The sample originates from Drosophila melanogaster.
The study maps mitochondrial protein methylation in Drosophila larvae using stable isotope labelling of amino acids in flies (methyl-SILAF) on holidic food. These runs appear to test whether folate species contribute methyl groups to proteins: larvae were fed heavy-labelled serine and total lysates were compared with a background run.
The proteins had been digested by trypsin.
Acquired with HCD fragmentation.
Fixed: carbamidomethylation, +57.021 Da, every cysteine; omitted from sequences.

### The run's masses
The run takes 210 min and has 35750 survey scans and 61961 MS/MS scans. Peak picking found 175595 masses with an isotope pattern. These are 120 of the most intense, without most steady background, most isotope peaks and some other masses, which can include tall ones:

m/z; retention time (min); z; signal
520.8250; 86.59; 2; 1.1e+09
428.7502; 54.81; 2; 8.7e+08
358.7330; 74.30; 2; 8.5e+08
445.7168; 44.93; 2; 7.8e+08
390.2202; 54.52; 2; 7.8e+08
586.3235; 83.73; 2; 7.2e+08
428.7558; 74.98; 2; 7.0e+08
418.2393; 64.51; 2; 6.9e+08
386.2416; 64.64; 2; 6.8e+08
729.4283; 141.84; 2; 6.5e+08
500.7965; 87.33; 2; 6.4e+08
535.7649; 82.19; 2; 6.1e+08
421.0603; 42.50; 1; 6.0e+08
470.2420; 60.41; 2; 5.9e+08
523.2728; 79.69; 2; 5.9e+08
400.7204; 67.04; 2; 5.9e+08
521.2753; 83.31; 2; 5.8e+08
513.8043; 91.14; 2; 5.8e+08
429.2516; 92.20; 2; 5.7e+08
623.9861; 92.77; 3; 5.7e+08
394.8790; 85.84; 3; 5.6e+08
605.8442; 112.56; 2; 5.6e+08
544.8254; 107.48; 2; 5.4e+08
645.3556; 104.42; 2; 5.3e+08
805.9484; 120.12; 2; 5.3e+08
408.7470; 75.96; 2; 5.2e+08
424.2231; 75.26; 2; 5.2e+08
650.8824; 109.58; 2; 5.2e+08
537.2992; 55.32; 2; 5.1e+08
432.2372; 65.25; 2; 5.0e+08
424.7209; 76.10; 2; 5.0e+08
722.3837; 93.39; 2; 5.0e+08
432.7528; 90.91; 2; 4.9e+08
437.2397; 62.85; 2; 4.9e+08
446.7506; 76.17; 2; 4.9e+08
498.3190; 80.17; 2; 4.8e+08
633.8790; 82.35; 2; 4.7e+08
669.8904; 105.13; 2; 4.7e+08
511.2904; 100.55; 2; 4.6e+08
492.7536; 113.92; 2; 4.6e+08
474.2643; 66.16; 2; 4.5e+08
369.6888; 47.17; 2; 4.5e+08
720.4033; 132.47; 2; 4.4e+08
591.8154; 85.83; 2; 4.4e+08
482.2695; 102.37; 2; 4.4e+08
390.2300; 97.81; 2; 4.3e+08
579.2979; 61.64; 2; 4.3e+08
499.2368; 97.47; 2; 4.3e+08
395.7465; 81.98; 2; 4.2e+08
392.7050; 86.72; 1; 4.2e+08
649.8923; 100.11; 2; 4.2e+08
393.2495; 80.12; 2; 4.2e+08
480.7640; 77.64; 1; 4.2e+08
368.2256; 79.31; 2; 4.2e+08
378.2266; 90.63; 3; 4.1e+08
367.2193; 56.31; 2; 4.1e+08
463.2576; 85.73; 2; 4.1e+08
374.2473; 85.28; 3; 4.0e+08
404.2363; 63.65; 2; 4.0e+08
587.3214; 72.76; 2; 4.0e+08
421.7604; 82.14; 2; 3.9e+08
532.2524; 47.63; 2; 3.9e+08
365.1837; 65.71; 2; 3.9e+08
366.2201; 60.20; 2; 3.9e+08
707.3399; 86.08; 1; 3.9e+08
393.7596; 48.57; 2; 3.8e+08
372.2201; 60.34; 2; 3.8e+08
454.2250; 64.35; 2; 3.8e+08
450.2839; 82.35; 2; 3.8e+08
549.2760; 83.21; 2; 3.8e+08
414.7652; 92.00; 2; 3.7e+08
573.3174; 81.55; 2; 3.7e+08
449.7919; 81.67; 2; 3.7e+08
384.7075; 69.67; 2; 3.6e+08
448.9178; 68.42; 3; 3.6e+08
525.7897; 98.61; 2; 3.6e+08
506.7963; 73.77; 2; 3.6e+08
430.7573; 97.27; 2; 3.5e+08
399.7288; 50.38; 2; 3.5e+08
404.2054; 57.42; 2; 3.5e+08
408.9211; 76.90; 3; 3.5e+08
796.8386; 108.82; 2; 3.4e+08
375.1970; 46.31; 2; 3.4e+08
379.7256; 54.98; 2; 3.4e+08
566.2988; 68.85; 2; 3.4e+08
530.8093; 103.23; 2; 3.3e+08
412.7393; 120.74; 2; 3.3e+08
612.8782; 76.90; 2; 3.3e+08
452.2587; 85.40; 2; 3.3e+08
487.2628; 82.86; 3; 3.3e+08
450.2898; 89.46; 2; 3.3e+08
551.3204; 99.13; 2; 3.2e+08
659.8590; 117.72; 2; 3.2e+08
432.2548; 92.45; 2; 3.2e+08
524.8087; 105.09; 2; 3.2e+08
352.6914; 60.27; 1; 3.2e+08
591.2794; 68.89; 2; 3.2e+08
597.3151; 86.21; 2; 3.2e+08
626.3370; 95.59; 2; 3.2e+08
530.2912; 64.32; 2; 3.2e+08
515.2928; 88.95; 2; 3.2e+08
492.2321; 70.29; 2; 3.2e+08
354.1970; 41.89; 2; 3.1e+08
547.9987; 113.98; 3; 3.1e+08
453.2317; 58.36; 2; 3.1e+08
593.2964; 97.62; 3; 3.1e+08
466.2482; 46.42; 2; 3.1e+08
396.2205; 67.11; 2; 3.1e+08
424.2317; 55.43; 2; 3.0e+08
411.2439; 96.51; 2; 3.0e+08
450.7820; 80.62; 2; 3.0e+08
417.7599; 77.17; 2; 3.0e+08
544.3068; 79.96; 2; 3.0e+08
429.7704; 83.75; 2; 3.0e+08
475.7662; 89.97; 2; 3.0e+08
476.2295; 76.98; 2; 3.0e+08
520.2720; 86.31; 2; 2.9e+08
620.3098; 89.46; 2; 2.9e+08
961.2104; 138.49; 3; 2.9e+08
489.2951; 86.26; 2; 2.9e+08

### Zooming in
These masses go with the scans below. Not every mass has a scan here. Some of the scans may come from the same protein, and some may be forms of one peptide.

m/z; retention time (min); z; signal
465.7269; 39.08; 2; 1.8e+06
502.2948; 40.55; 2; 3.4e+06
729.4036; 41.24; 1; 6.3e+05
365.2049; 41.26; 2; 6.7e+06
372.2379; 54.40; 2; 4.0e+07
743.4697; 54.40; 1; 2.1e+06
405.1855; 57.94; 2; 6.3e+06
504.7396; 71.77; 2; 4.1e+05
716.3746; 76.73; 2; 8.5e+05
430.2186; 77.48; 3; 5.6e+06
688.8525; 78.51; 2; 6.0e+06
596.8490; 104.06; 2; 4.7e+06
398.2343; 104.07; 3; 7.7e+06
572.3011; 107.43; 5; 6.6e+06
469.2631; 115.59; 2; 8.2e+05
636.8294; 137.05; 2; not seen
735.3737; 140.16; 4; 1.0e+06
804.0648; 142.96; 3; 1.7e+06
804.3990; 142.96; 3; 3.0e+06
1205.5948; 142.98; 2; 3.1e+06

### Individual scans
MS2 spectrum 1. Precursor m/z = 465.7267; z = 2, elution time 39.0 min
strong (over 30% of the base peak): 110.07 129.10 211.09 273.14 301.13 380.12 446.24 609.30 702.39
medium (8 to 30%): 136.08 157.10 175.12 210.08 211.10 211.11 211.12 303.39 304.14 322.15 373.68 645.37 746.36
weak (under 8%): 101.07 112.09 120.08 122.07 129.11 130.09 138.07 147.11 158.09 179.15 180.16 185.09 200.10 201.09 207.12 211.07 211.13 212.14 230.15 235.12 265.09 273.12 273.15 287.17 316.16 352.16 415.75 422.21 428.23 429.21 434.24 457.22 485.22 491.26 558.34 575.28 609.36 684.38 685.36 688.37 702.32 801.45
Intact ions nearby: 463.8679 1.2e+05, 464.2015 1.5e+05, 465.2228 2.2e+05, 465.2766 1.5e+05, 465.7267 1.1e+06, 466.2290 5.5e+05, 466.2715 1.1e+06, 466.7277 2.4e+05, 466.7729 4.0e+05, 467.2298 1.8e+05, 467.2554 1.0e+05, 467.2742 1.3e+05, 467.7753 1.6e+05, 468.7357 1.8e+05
Plausible peptides: {"SPHYPSSR": "99%"}
Protein: 26-29kD-proteinase (CtsK1, Q9V3U6)
Explained peaks: y_1+ +R = 175.12, y_4+ +PSS = 446.24, y_5+ +Y = 609.30, y_6+ +H = 746.36, y_6++ = 373.68, y_7++ +P = 422.21, b_2+ +SP = 185.09, b_3+ +H = 322.15, b_4+ +Y = 485.22, y_1-NH3+ = 158.09, y_4-H2O+ = 428.23, y_4-NH3+ = 429.21, b_3-H2O+ = 304.14, a_2+ = 157.10, a_4+ = 457.22, immonium H = 110.07, immonium R-NH3 = 112.09, immonium Y = 136.08

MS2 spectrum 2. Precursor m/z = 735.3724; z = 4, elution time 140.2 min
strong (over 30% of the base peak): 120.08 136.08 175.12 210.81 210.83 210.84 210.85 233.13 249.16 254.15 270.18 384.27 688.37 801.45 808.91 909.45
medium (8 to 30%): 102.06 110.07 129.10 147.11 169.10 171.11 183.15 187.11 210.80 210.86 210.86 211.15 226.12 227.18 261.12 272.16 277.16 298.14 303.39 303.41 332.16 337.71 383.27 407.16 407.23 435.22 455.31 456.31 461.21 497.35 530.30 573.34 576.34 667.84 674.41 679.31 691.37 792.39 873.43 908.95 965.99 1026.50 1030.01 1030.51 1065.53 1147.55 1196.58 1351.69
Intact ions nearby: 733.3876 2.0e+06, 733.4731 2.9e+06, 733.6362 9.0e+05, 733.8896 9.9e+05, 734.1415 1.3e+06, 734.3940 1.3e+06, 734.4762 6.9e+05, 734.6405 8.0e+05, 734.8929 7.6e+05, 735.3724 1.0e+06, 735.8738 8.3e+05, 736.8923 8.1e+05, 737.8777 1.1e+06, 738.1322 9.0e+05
Plausible peptides: {"GTLYIPYAEIAEPFYAWYDKNTRR with an M+1 precursor": "90%"}
Protein: 26-29kD-proteinase (CtsK1, Q9V3U6)
Explained peaks: y_1+ +R = 175.12, y_5+ = 674.41, y_5++ = 337.71, y_12++ = 808.91, y_13++ +E = 873.43, y_14++ +A = 908.95, y_16++ +EI = 1030.01, y_17++ +A = 1065.53, b_3+ +GTL = 272.16, b_4+ +Y = 435.22, b_20++ = 1196.58, b_3-H2O+ = 254.15, b_5-H2O+ = 530.30, a_4+ = 407.23, int. AEP = 298.14, int. PYA = 332.16, int. PYAE = 461.21, immonium E = 102.06, immonium F = 120.08, immonium Y = 136.08, y_14++ isotope = 909.45, y_16++ isotope = 1030.51

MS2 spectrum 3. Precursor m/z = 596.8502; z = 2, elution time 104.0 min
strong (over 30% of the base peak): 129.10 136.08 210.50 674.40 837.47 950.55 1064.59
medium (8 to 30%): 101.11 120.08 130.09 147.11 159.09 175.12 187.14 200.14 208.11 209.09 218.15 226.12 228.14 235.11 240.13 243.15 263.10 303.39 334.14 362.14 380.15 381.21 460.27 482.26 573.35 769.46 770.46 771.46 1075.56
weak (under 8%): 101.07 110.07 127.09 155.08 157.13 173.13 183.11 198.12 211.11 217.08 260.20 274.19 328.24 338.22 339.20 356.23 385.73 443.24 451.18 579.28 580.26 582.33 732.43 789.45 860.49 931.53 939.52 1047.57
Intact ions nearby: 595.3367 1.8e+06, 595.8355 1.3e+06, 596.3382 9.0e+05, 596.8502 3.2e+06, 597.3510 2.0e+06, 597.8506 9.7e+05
Plausible peptides: {"KNIYTLWVR": "99%"}
Protein: 26-29kD-proteinase (CtsK1, Q9V3U6)
Explained peaks: y_1+ +R = 175.12, y_2+ +V = 274.19, y_3+ +W = 460.27, y_4+ +L = 573.35, y_5+ +T = 674.40, y_6+ +Y = 837.47, y_7+ +I = 950.55, y_8+ +N = 1064.59, b_2+ +KN = 243.15, b_3+ +I = 356.23, y_3-NH3+ = 443.24, y_8-NH3+ = 1047.57, b_2-NH3+ = 226.12, b_3-H2O+ = 338.22, b_3-NH3+ = 339.20, a_1+ = 101.11, a_3+ = 328.24, int. NI-CO = 200.14, int. NI = 228.14, immonium Y = 136.08, immonium W = 159.09

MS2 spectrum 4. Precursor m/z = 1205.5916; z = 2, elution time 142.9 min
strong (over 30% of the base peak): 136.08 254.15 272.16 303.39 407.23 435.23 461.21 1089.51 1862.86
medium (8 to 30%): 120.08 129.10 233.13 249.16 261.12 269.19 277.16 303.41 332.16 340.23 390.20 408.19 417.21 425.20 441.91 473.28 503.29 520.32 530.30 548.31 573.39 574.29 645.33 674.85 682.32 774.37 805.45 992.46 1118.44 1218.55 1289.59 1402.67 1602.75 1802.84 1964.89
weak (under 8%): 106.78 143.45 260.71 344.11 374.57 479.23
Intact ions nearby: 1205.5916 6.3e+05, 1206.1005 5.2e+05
Plausible peptides: {"GTLYIPYAEIAEPFYAWYDK": "99%"}
Protein: 26-29kD-proteinase (CtsK1, Q9V3U6)
Explained peaks: y_3+ +YDK = 425.20, y_5+ +AW = 682.32, y_7+ +FY = 992.46, y_8+ +P = 1089.51, y_9+ +E = 1218.55, y_10+ +A = 1289.59, y_11+ +I = 1402.67, y_13+ +AE = 1602.75, y_15+ +PY = 1862.86, b_3+ +GTL = 272.16, b_4+ +Y = 435.23, b_5+ +I = 548.31, y_1-H2O+ = 129.10, b_3-H2O+ = 254.15, b_4-H2O+ = 417.21, b_5-H2O+ = 530.30, a_4+ = 407.23, a_5+ = 520.32, int. PY-CO = 233.13, int. LY-CO = 249.16, int. PY = 261.12, int. LY = 277.16, int. PYA = 332.16, int. PFY = 408.19, int. PYAE = 461.21, int. PFYA = 479.23, int. PYAEI = 574.29, int. PYAEIA = 645.33, immonium F = 120.08, immonium Y = 136.08

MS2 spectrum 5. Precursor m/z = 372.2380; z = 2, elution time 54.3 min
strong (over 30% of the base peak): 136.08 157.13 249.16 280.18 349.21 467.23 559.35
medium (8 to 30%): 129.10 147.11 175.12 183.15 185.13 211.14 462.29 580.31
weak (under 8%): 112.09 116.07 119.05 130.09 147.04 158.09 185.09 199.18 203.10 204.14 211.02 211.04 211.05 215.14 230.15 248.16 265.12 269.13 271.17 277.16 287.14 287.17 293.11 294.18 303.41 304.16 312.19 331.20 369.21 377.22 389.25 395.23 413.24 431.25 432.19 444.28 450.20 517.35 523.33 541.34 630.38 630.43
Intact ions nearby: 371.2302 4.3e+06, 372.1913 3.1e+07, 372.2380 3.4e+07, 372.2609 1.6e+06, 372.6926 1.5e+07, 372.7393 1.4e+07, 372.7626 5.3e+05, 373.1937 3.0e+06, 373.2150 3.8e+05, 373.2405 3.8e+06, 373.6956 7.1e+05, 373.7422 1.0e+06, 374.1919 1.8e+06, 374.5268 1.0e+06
Plausible peptides: {"LAPITTK": "99%"}
Protein: 26-29kD-proteinase (CtsK1, Q9V3U6)
Explained peaks: y_1+ +K = 147.11, y_2+ +T = 248.16, y_3+ +T = 349.21, y_4+ +I = 462.29, y_5+ +P = 559.35, y_5++ = 280.18, y_6+ +A = 630.38, b_2+ +LA = 185.13, y_1-H2O+ = 129.10, y_1-NH3+ = 130.09, y_2-H2O+ = 230.15, y_3-H2O+ = 331.20, y_4-H2O+ = 444.28, y_5-H2O+ = 541.34, y_5-H2O++ = 271.17, a_2+ = 157.13, int. PIT-H2O = 294.18, int. PIT = 312.19, int. PITT = 413.24

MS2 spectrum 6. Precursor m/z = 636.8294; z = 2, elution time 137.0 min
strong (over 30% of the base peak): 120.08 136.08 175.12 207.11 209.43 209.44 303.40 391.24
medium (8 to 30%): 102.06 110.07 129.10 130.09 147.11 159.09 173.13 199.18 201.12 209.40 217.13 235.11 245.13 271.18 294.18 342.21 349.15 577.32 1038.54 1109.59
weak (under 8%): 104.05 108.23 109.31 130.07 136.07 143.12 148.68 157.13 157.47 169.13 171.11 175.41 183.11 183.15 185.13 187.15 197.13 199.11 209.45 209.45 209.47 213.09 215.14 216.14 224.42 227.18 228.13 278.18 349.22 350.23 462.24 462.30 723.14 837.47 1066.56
Plausible peptides: {"YASNFLWPFK": "99%"}
Protein: Large ribosomal subunit protein uL30 (RpL7, P32100)
Explained peaks: y_1+ +K = 147.11, y_2+ +F = 294.18, y_3+ +P = 391.24, y_4+ +W = 577.32, y_6+ +FL = 837.47, y_8+ +SN = 1038.54, y_9+ +A = 1109.59, b_2+ +YA = 235.11, y_1-H2O+ = 129.10, y_1-NH3+ = 130.09, a_2+ = 207.11, int. SNF = 349.15, int. SNFL = 462.24, immonium F = 120.08, immonium Y = 136.08, immonium W = 159.09

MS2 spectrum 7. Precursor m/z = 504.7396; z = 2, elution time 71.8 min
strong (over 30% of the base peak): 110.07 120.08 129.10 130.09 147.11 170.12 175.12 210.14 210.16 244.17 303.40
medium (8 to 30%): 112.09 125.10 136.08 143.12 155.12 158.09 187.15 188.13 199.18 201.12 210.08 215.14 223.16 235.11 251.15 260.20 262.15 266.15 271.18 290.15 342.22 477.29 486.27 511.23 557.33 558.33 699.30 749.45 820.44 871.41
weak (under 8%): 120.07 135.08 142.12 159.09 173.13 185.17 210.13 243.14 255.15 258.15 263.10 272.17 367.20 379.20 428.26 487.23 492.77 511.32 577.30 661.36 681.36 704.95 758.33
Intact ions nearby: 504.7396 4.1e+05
Plausible peptides: {"HLEMMGYK": "99%"}
Protein: LD32258p (Dmel\CG31643, Q960W0)
Explained peaks: y_1+ +K = 147.11, y_3+ +GY = 367.20, y_6+ +EMM = 758.33, y_7+ +L = 871.41, b_2+ +HL = 251.15, b_4+ +EM = 511.23, b_6+ +MG = 699.30, y_1-H2O+ = 129.10, y_1-NH3+ = 130.09, a_2+ = 223.16, immonium H = 110.07, immonium Y = 136.08

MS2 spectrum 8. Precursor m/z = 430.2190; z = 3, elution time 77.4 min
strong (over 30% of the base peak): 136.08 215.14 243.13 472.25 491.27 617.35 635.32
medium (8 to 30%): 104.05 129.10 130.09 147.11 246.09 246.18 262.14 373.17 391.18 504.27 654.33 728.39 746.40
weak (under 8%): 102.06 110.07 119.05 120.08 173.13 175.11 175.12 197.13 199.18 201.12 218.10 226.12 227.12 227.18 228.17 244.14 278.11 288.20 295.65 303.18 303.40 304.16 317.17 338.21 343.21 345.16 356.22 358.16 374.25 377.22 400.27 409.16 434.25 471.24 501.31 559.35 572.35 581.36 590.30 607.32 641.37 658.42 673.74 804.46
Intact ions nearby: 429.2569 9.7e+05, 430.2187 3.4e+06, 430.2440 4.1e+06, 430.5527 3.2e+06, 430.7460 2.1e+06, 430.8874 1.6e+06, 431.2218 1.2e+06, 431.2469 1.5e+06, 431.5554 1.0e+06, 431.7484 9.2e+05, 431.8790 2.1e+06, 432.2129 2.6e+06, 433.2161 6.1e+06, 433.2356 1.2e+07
Plausible peptides: {"SRIDYYGGMVK": "99%"}
Protein: 26-29kD-proteinase (CtsK1, Q9V3U6)
Explained peaks: y_1+ +K = 147.11, y_2+ +V = 246.18, y_3+ +M = 377.22, y_4+ +G = 434.25, y_5+ +G = 491.27, y_6+ +Y = 654.33, b_2+ +SR = 244.14, b_4+ +ID = 472.25, b_5+ +Y = 635.32, y_1-H2O+ = 129.10, y_1-NH3+ = 130.09, y_2-H2O+ = 228.17, b_2-NH3+ = 227.12, b_6-NH3++ = 391.18, a_5+ = 607.32, int. GGM = 246.09, int. YGG = 278.11, int. GGMV = 345.16, int. YGGM = 409.16, immonium M = 104.05, immonium Y = 136.08

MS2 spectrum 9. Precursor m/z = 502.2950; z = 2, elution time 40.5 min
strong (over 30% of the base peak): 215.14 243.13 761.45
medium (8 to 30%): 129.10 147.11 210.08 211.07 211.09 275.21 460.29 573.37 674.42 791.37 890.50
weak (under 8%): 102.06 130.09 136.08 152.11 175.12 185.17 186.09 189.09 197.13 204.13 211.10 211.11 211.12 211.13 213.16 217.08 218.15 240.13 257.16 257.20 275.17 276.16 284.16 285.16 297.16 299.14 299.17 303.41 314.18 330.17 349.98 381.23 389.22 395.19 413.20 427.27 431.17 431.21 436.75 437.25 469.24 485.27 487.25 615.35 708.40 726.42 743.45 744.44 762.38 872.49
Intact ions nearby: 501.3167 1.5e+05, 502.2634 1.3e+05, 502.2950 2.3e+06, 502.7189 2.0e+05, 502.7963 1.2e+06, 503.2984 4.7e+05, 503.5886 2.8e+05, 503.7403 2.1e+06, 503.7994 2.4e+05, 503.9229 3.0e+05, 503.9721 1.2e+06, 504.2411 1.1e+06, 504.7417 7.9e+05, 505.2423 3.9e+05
Plausible peptides: {"LESTIGQKK": "99%"}
Protein: 26-29kD-proteinase (CtsK1, Q9V3U6)
Explained peaks: y_1+ +K = 147.11, y_2+ +K = 275.21, y_4+ +GQ = 460.29, y_5+ +I = 573.37, y_6+ +T = 674.42, y_7+ +S = 761.45, y_7++ = 381.23, y_8+ +E = 890.50, b_2+ +LE = 243.13, b_3+ +S = 330.17, b_4+ +T = 431.21, y_1-H2O+ = 129.10, y_1-NH3+ = 130.09, y_2-H2O+ = 257.20, y_7-H2O+ = 743.45, y_8-H2O+ = 872.49, y_8-H2O++ = 436.75, b_4-H2O+ = 413.20, a_2+ = 215.14, int. GQ = 186.09, int. ST = 189.09, int. ES = 217.08, int. QK = 257.16, int. IGQ = 299.17, int. GQK = 314.18, int. IGQK = 427.27, immonium E = 102.06

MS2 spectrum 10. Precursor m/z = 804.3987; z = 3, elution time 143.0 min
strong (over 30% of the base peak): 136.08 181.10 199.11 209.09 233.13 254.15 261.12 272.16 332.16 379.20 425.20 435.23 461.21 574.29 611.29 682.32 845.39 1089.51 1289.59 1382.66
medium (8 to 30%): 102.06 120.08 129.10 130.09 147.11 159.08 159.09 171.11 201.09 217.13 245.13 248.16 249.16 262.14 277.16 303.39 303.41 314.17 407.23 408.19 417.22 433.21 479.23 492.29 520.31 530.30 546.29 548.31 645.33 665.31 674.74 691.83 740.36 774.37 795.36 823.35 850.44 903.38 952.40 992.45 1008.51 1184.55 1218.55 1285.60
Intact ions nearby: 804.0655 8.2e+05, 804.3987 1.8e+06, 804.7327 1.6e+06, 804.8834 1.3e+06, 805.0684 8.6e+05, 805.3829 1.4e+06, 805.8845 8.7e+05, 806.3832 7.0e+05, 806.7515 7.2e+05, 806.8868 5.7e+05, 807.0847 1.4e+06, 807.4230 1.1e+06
Plausible peptides: {"GTLYIPYAEIAEPFYAWYDK with an M+1 precursor": "99%"}
Protein: 26-29kD-proteinase (CtsK1, Q9V3U6)
Explained peaks: y_1+ +K = 147.11, y_2+ +D = 262.14, y_3+ +Y = 425.20, y_4+ +W = 611.29, y_5+ +A = 682.32, y_6+ +Y = 845.39, y_7+ +F = 992.45, y_8+ +P = 1089.51, y_9+ +E = 1218.55, y_10+ +A = 1289.59, b_2+ +GT = 159.08, b_3+ +L = 272.16, b_4+ +Y = 435.23, b_5+ +I = 548.31, b_9+ = 1008.51, y_1-H2O+ = 129.10, y_1-NH3+ = 130.09, b_3-H2O+ = 254.15, b_4-H2O+ = 417.22, b_5-H2O+ = 530.30, a_4+ = 407.23, a_5+ = 520.31, int. AE = 201.09, int. PF-CO = 217.13, int. PY-CO = 233.13, int. PF = 245.13, int. LY-CO = 249.16, int. PY = 261.12, int. LY = 277.16, int. AEI = 314.17, int. PYA = 332.16, int. PFY = 408.19, int. PYAE = 461.21, int. PFYA = 479.23, int. PYAEI = 574.29, int. PYAEIA = 645.33, int. PFYAW = 665.31, immonium E = 102.06, immonium F = 120.08, immonium Y = 136.08, immonium W = 159.09

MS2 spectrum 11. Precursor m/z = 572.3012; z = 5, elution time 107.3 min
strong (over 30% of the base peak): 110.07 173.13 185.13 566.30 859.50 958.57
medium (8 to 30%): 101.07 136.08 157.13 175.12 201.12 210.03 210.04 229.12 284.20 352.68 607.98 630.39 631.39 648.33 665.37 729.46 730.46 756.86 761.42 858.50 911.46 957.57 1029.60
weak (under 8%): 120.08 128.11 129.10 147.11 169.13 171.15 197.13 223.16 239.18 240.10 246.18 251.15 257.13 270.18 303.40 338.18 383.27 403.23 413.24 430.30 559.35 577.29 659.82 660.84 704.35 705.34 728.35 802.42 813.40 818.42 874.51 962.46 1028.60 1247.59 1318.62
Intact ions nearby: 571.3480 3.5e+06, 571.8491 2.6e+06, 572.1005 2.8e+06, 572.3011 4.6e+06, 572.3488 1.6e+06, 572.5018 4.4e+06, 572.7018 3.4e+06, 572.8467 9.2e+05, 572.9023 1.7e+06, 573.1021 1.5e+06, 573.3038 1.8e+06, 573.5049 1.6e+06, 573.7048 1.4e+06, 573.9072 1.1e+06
Plausible peptides: no reliable match

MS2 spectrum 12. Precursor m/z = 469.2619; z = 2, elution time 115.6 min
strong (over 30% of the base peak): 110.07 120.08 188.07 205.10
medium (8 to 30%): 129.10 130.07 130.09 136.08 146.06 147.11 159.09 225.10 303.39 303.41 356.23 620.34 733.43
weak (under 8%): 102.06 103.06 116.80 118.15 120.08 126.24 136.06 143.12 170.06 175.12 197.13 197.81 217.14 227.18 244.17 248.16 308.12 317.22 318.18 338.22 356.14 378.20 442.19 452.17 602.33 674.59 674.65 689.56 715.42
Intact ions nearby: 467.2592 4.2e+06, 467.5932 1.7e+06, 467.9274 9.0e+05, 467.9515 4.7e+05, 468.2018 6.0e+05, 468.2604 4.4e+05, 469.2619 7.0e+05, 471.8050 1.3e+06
Relative to scan 3, this peptide measures about 255.18 Da lighter. Recurring here: that scan's b_3+. Moved by the same mass: that scan's y_3+ to 205.10 (y_1+ here), y_4+ to 318.18 (y_2+ here).
Plausible peptides: {"KNIYTLW": "90%"}
Protein: 26-29kD-proteinase (CtsK1, Q9V3U6)
Explained peaks: y_1+ +W = 205.10, y_2+ +L = 318.18, b_3+ +KNI = 356.23, b_5+ +YT = 620.34, b_6+ +L = 733.43, b_3-H2O+ = 338.22, b_5-H2O+ = 602.33, b_6-H2O+ = 715.42, int. IYT = 378.20, immonium Y = 136.08, immonium W = 159.09

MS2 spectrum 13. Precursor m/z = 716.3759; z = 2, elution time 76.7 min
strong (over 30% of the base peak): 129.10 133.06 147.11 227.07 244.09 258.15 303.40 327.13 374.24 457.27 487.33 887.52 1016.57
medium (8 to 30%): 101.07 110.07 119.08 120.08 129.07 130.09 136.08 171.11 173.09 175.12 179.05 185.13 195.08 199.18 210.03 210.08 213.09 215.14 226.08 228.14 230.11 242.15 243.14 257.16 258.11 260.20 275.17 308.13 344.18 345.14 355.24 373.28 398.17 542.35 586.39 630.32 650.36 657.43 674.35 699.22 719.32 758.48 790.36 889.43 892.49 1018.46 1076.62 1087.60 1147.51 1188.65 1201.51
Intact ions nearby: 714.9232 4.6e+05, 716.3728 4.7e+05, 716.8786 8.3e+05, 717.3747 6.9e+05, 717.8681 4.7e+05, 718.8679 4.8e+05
Plausible peptides: {"DQTAEETAVLVQK": "99%"}
Protein: Sorbitol dehydrogenase (Sord1, Q960H1)
Explained peaks: y_1+ +K = 147.11, y_2+ +Q = 275.17, y_3+ +V = 374.24, y_4+ +L = 487.33, y_5+ +V = 586.39, y_6+ +A = 657.43, y_7+ +T = 758.48, y_8+ +E = 887.52, y_9+ +E = 1016.57, y_10+ +A = 1087.60, y_11+ +T = 1188.65, b_2+ +DQ = 244.09, b_3+ +T = 345.14, y_1-H2O+ = 129.10, y_1-NH3+ = 130.09, y_2-H2O+ = 257.16, y_2-NH3+ = 258.15, b_2-H2O+ = 226.08, b_2-NH3+ = 227.07, b_3-H2O+ = 327.13, b_4-H2O+ = 398.17, immonium Q = 101.07

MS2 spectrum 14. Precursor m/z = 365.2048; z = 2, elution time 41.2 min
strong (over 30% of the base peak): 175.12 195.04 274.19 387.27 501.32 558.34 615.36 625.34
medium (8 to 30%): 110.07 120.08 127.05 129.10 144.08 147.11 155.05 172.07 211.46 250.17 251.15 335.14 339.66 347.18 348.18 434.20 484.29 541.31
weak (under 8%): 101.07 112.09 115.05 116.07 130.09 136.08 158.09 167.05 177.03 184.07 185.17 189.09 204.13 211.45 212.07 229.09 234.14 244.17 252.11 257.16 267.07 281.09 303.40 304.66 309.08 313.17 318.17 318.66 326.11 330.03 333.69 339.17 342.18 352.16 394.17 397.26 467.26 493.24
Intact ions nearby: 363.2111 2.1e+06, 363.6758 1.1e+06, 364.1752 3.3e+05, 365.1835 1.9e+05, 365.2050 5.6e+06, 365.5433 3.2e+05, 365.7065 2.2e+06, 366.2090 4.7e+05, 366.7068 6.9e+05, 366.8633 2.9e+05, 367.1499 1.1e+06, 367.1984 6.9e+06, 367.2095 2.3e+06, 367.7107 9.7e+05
Plausible peptides: {"NGGNLVR": "99%"}
Protein: 26-29kD-proteinase (CtsK1, Q9V3U6)
Explained peaks: y_1+ +R = 175.12, y_2+ +V = 274.19, y_3+ +L = 387.27, y_4+ +N = 501.32, y_5+ +G = 558.34, y_6+ +G = 615.36, b_2+ +NG = 172.07, b_3+ +G = 229.09, y_1-NH3+ = 158.09, y_2-NH3+ = 257.16, y_4-NH3+ = 484.29, y_5-NH3+ = 541.31, b_2-NH3+ = 155.05, b_3-NH3+ = 212.07, b_4-NH3+ = 326.11, a_2+ = 144.08, int. GG = 115.05, int. GGNL = 342.18, immonium R-NH3 = 112.09

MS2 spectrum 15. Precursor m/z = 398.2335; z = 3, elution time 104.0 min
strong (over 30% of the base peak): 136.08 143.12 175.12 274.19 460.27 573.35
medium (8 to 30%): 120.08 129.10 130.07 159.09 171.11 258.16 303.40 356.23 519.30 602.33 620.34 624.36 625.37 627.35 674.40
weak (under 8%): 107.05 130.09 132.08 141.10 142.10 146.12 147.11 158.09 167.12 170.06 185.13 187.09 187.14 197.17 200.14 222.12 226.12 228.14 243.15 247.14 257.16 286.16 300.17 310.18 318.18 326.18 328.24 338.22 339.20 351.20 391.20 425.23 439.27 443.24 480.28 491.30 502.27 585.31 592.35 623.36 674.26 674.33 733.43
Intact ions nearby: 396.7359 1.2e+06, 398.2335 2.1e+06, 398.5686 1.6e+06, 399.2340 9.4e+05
Same neutral mass as scan 3, in a different charge state and at about the same time. The peaks in common include scan 3's b_2+, b_3+, y_1+, y_2+, y_3+, y_4+ and y_5+.
Plausible peptides: {"KNIYTLWVR": "99%"}
Protein: 26-29kD-proteinase (CtsK1, Q9V3U6)
Explained peaks: y_1+ +R = 175.12, y_2+ +V = 274.19, y_3+ +W = 460.27, y_4+ +L = 573.35, y_5+ +T = 674.40, b_2+ +KN = 243.15, b_3+ +I = 356.23, b_4+ +Y = 519.30, b_5+ +T = 620.34, b_6+ +L = 733.43, y_1-NH3+ = 158.09, y_2-NH3+ = 257.16, y_3-NH3+ = 443.24, y_3-NH3++ = 222.12, b_2-NH3+ = 226.12, b_3-H2O+ = 338.22, b_3-NH3+ = 339.20, b_4-NH3+ = 502.27, b_5-H2O+ = 602.33, a_3+ = 328.24, a_4+ = 491.30, a_5+ = 592.35, int. NI-CO = 200.14, int. NI = 228.14, int. WV-CO = 258.16, int. WV = 286.16, int. LW = 300.17, int. NIY = 391.20, immonium Y = 136.08, immonium W = 159.09

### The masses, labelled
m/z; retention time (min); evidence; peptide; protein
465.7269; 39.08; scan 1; SPHYPSSR; CtsK1
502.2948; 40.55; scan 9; LESTIGQKK; CtsK1
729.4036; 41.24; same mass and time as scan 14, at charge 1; NGGNLVR; CtsK1
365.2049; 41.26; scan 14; NGGNLVR; CtsK1
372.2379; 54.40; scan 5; LAPITTK; CtsK1
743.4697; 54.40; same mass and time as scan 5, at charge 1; LAPITTK; CtsK1
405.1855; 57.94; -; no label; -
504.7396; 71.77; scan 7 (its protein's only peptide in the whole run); HLEMMGYK; LD32258p (Q960W0) (rests on one peptide)
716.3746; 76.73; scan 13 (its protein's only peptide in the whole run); DQTAEETAVLVQK; Sord1 (rests on one peptide)
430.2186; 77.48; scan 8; SRIDYYGGMVK; CtsK1
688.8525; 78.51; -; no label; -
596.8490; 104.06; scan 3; KNIYTLWVR; CtsK1
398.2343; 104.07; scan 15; KNIYTLWVR; CtsK1
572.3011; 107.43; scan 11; no label; -
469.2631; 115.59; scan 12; KNIYTLW; CtsK1
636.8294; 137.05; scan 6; YASNFLWPFK; RpL7
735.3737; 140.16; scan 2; GTLYIPYAEIAEPFYAWYDKNTRR with an M+1 precursor; CtsK1
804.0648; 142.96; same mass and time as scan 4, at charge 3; GTLYIPYAEIAEPFYAWYDK; CtsK1
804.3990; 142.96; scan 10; GTLYIPYAEIAEPFYAWYDK with an M+1 precursor; CtsK1
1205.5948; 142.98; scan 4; GTLYIPYAEIAEPFYAWYDK; CtsK1

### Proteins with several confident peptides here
- Scans 1, 2, 3, 4, 5, 8, 9, 10, 12, 14 and 15: 9 peptides of 26-29kD-proteinase (CtsK1, Q9V3U6). These scans cover residues 33-67, 83-89, 138-154, 158-165 and 371-377 of its 549 residues.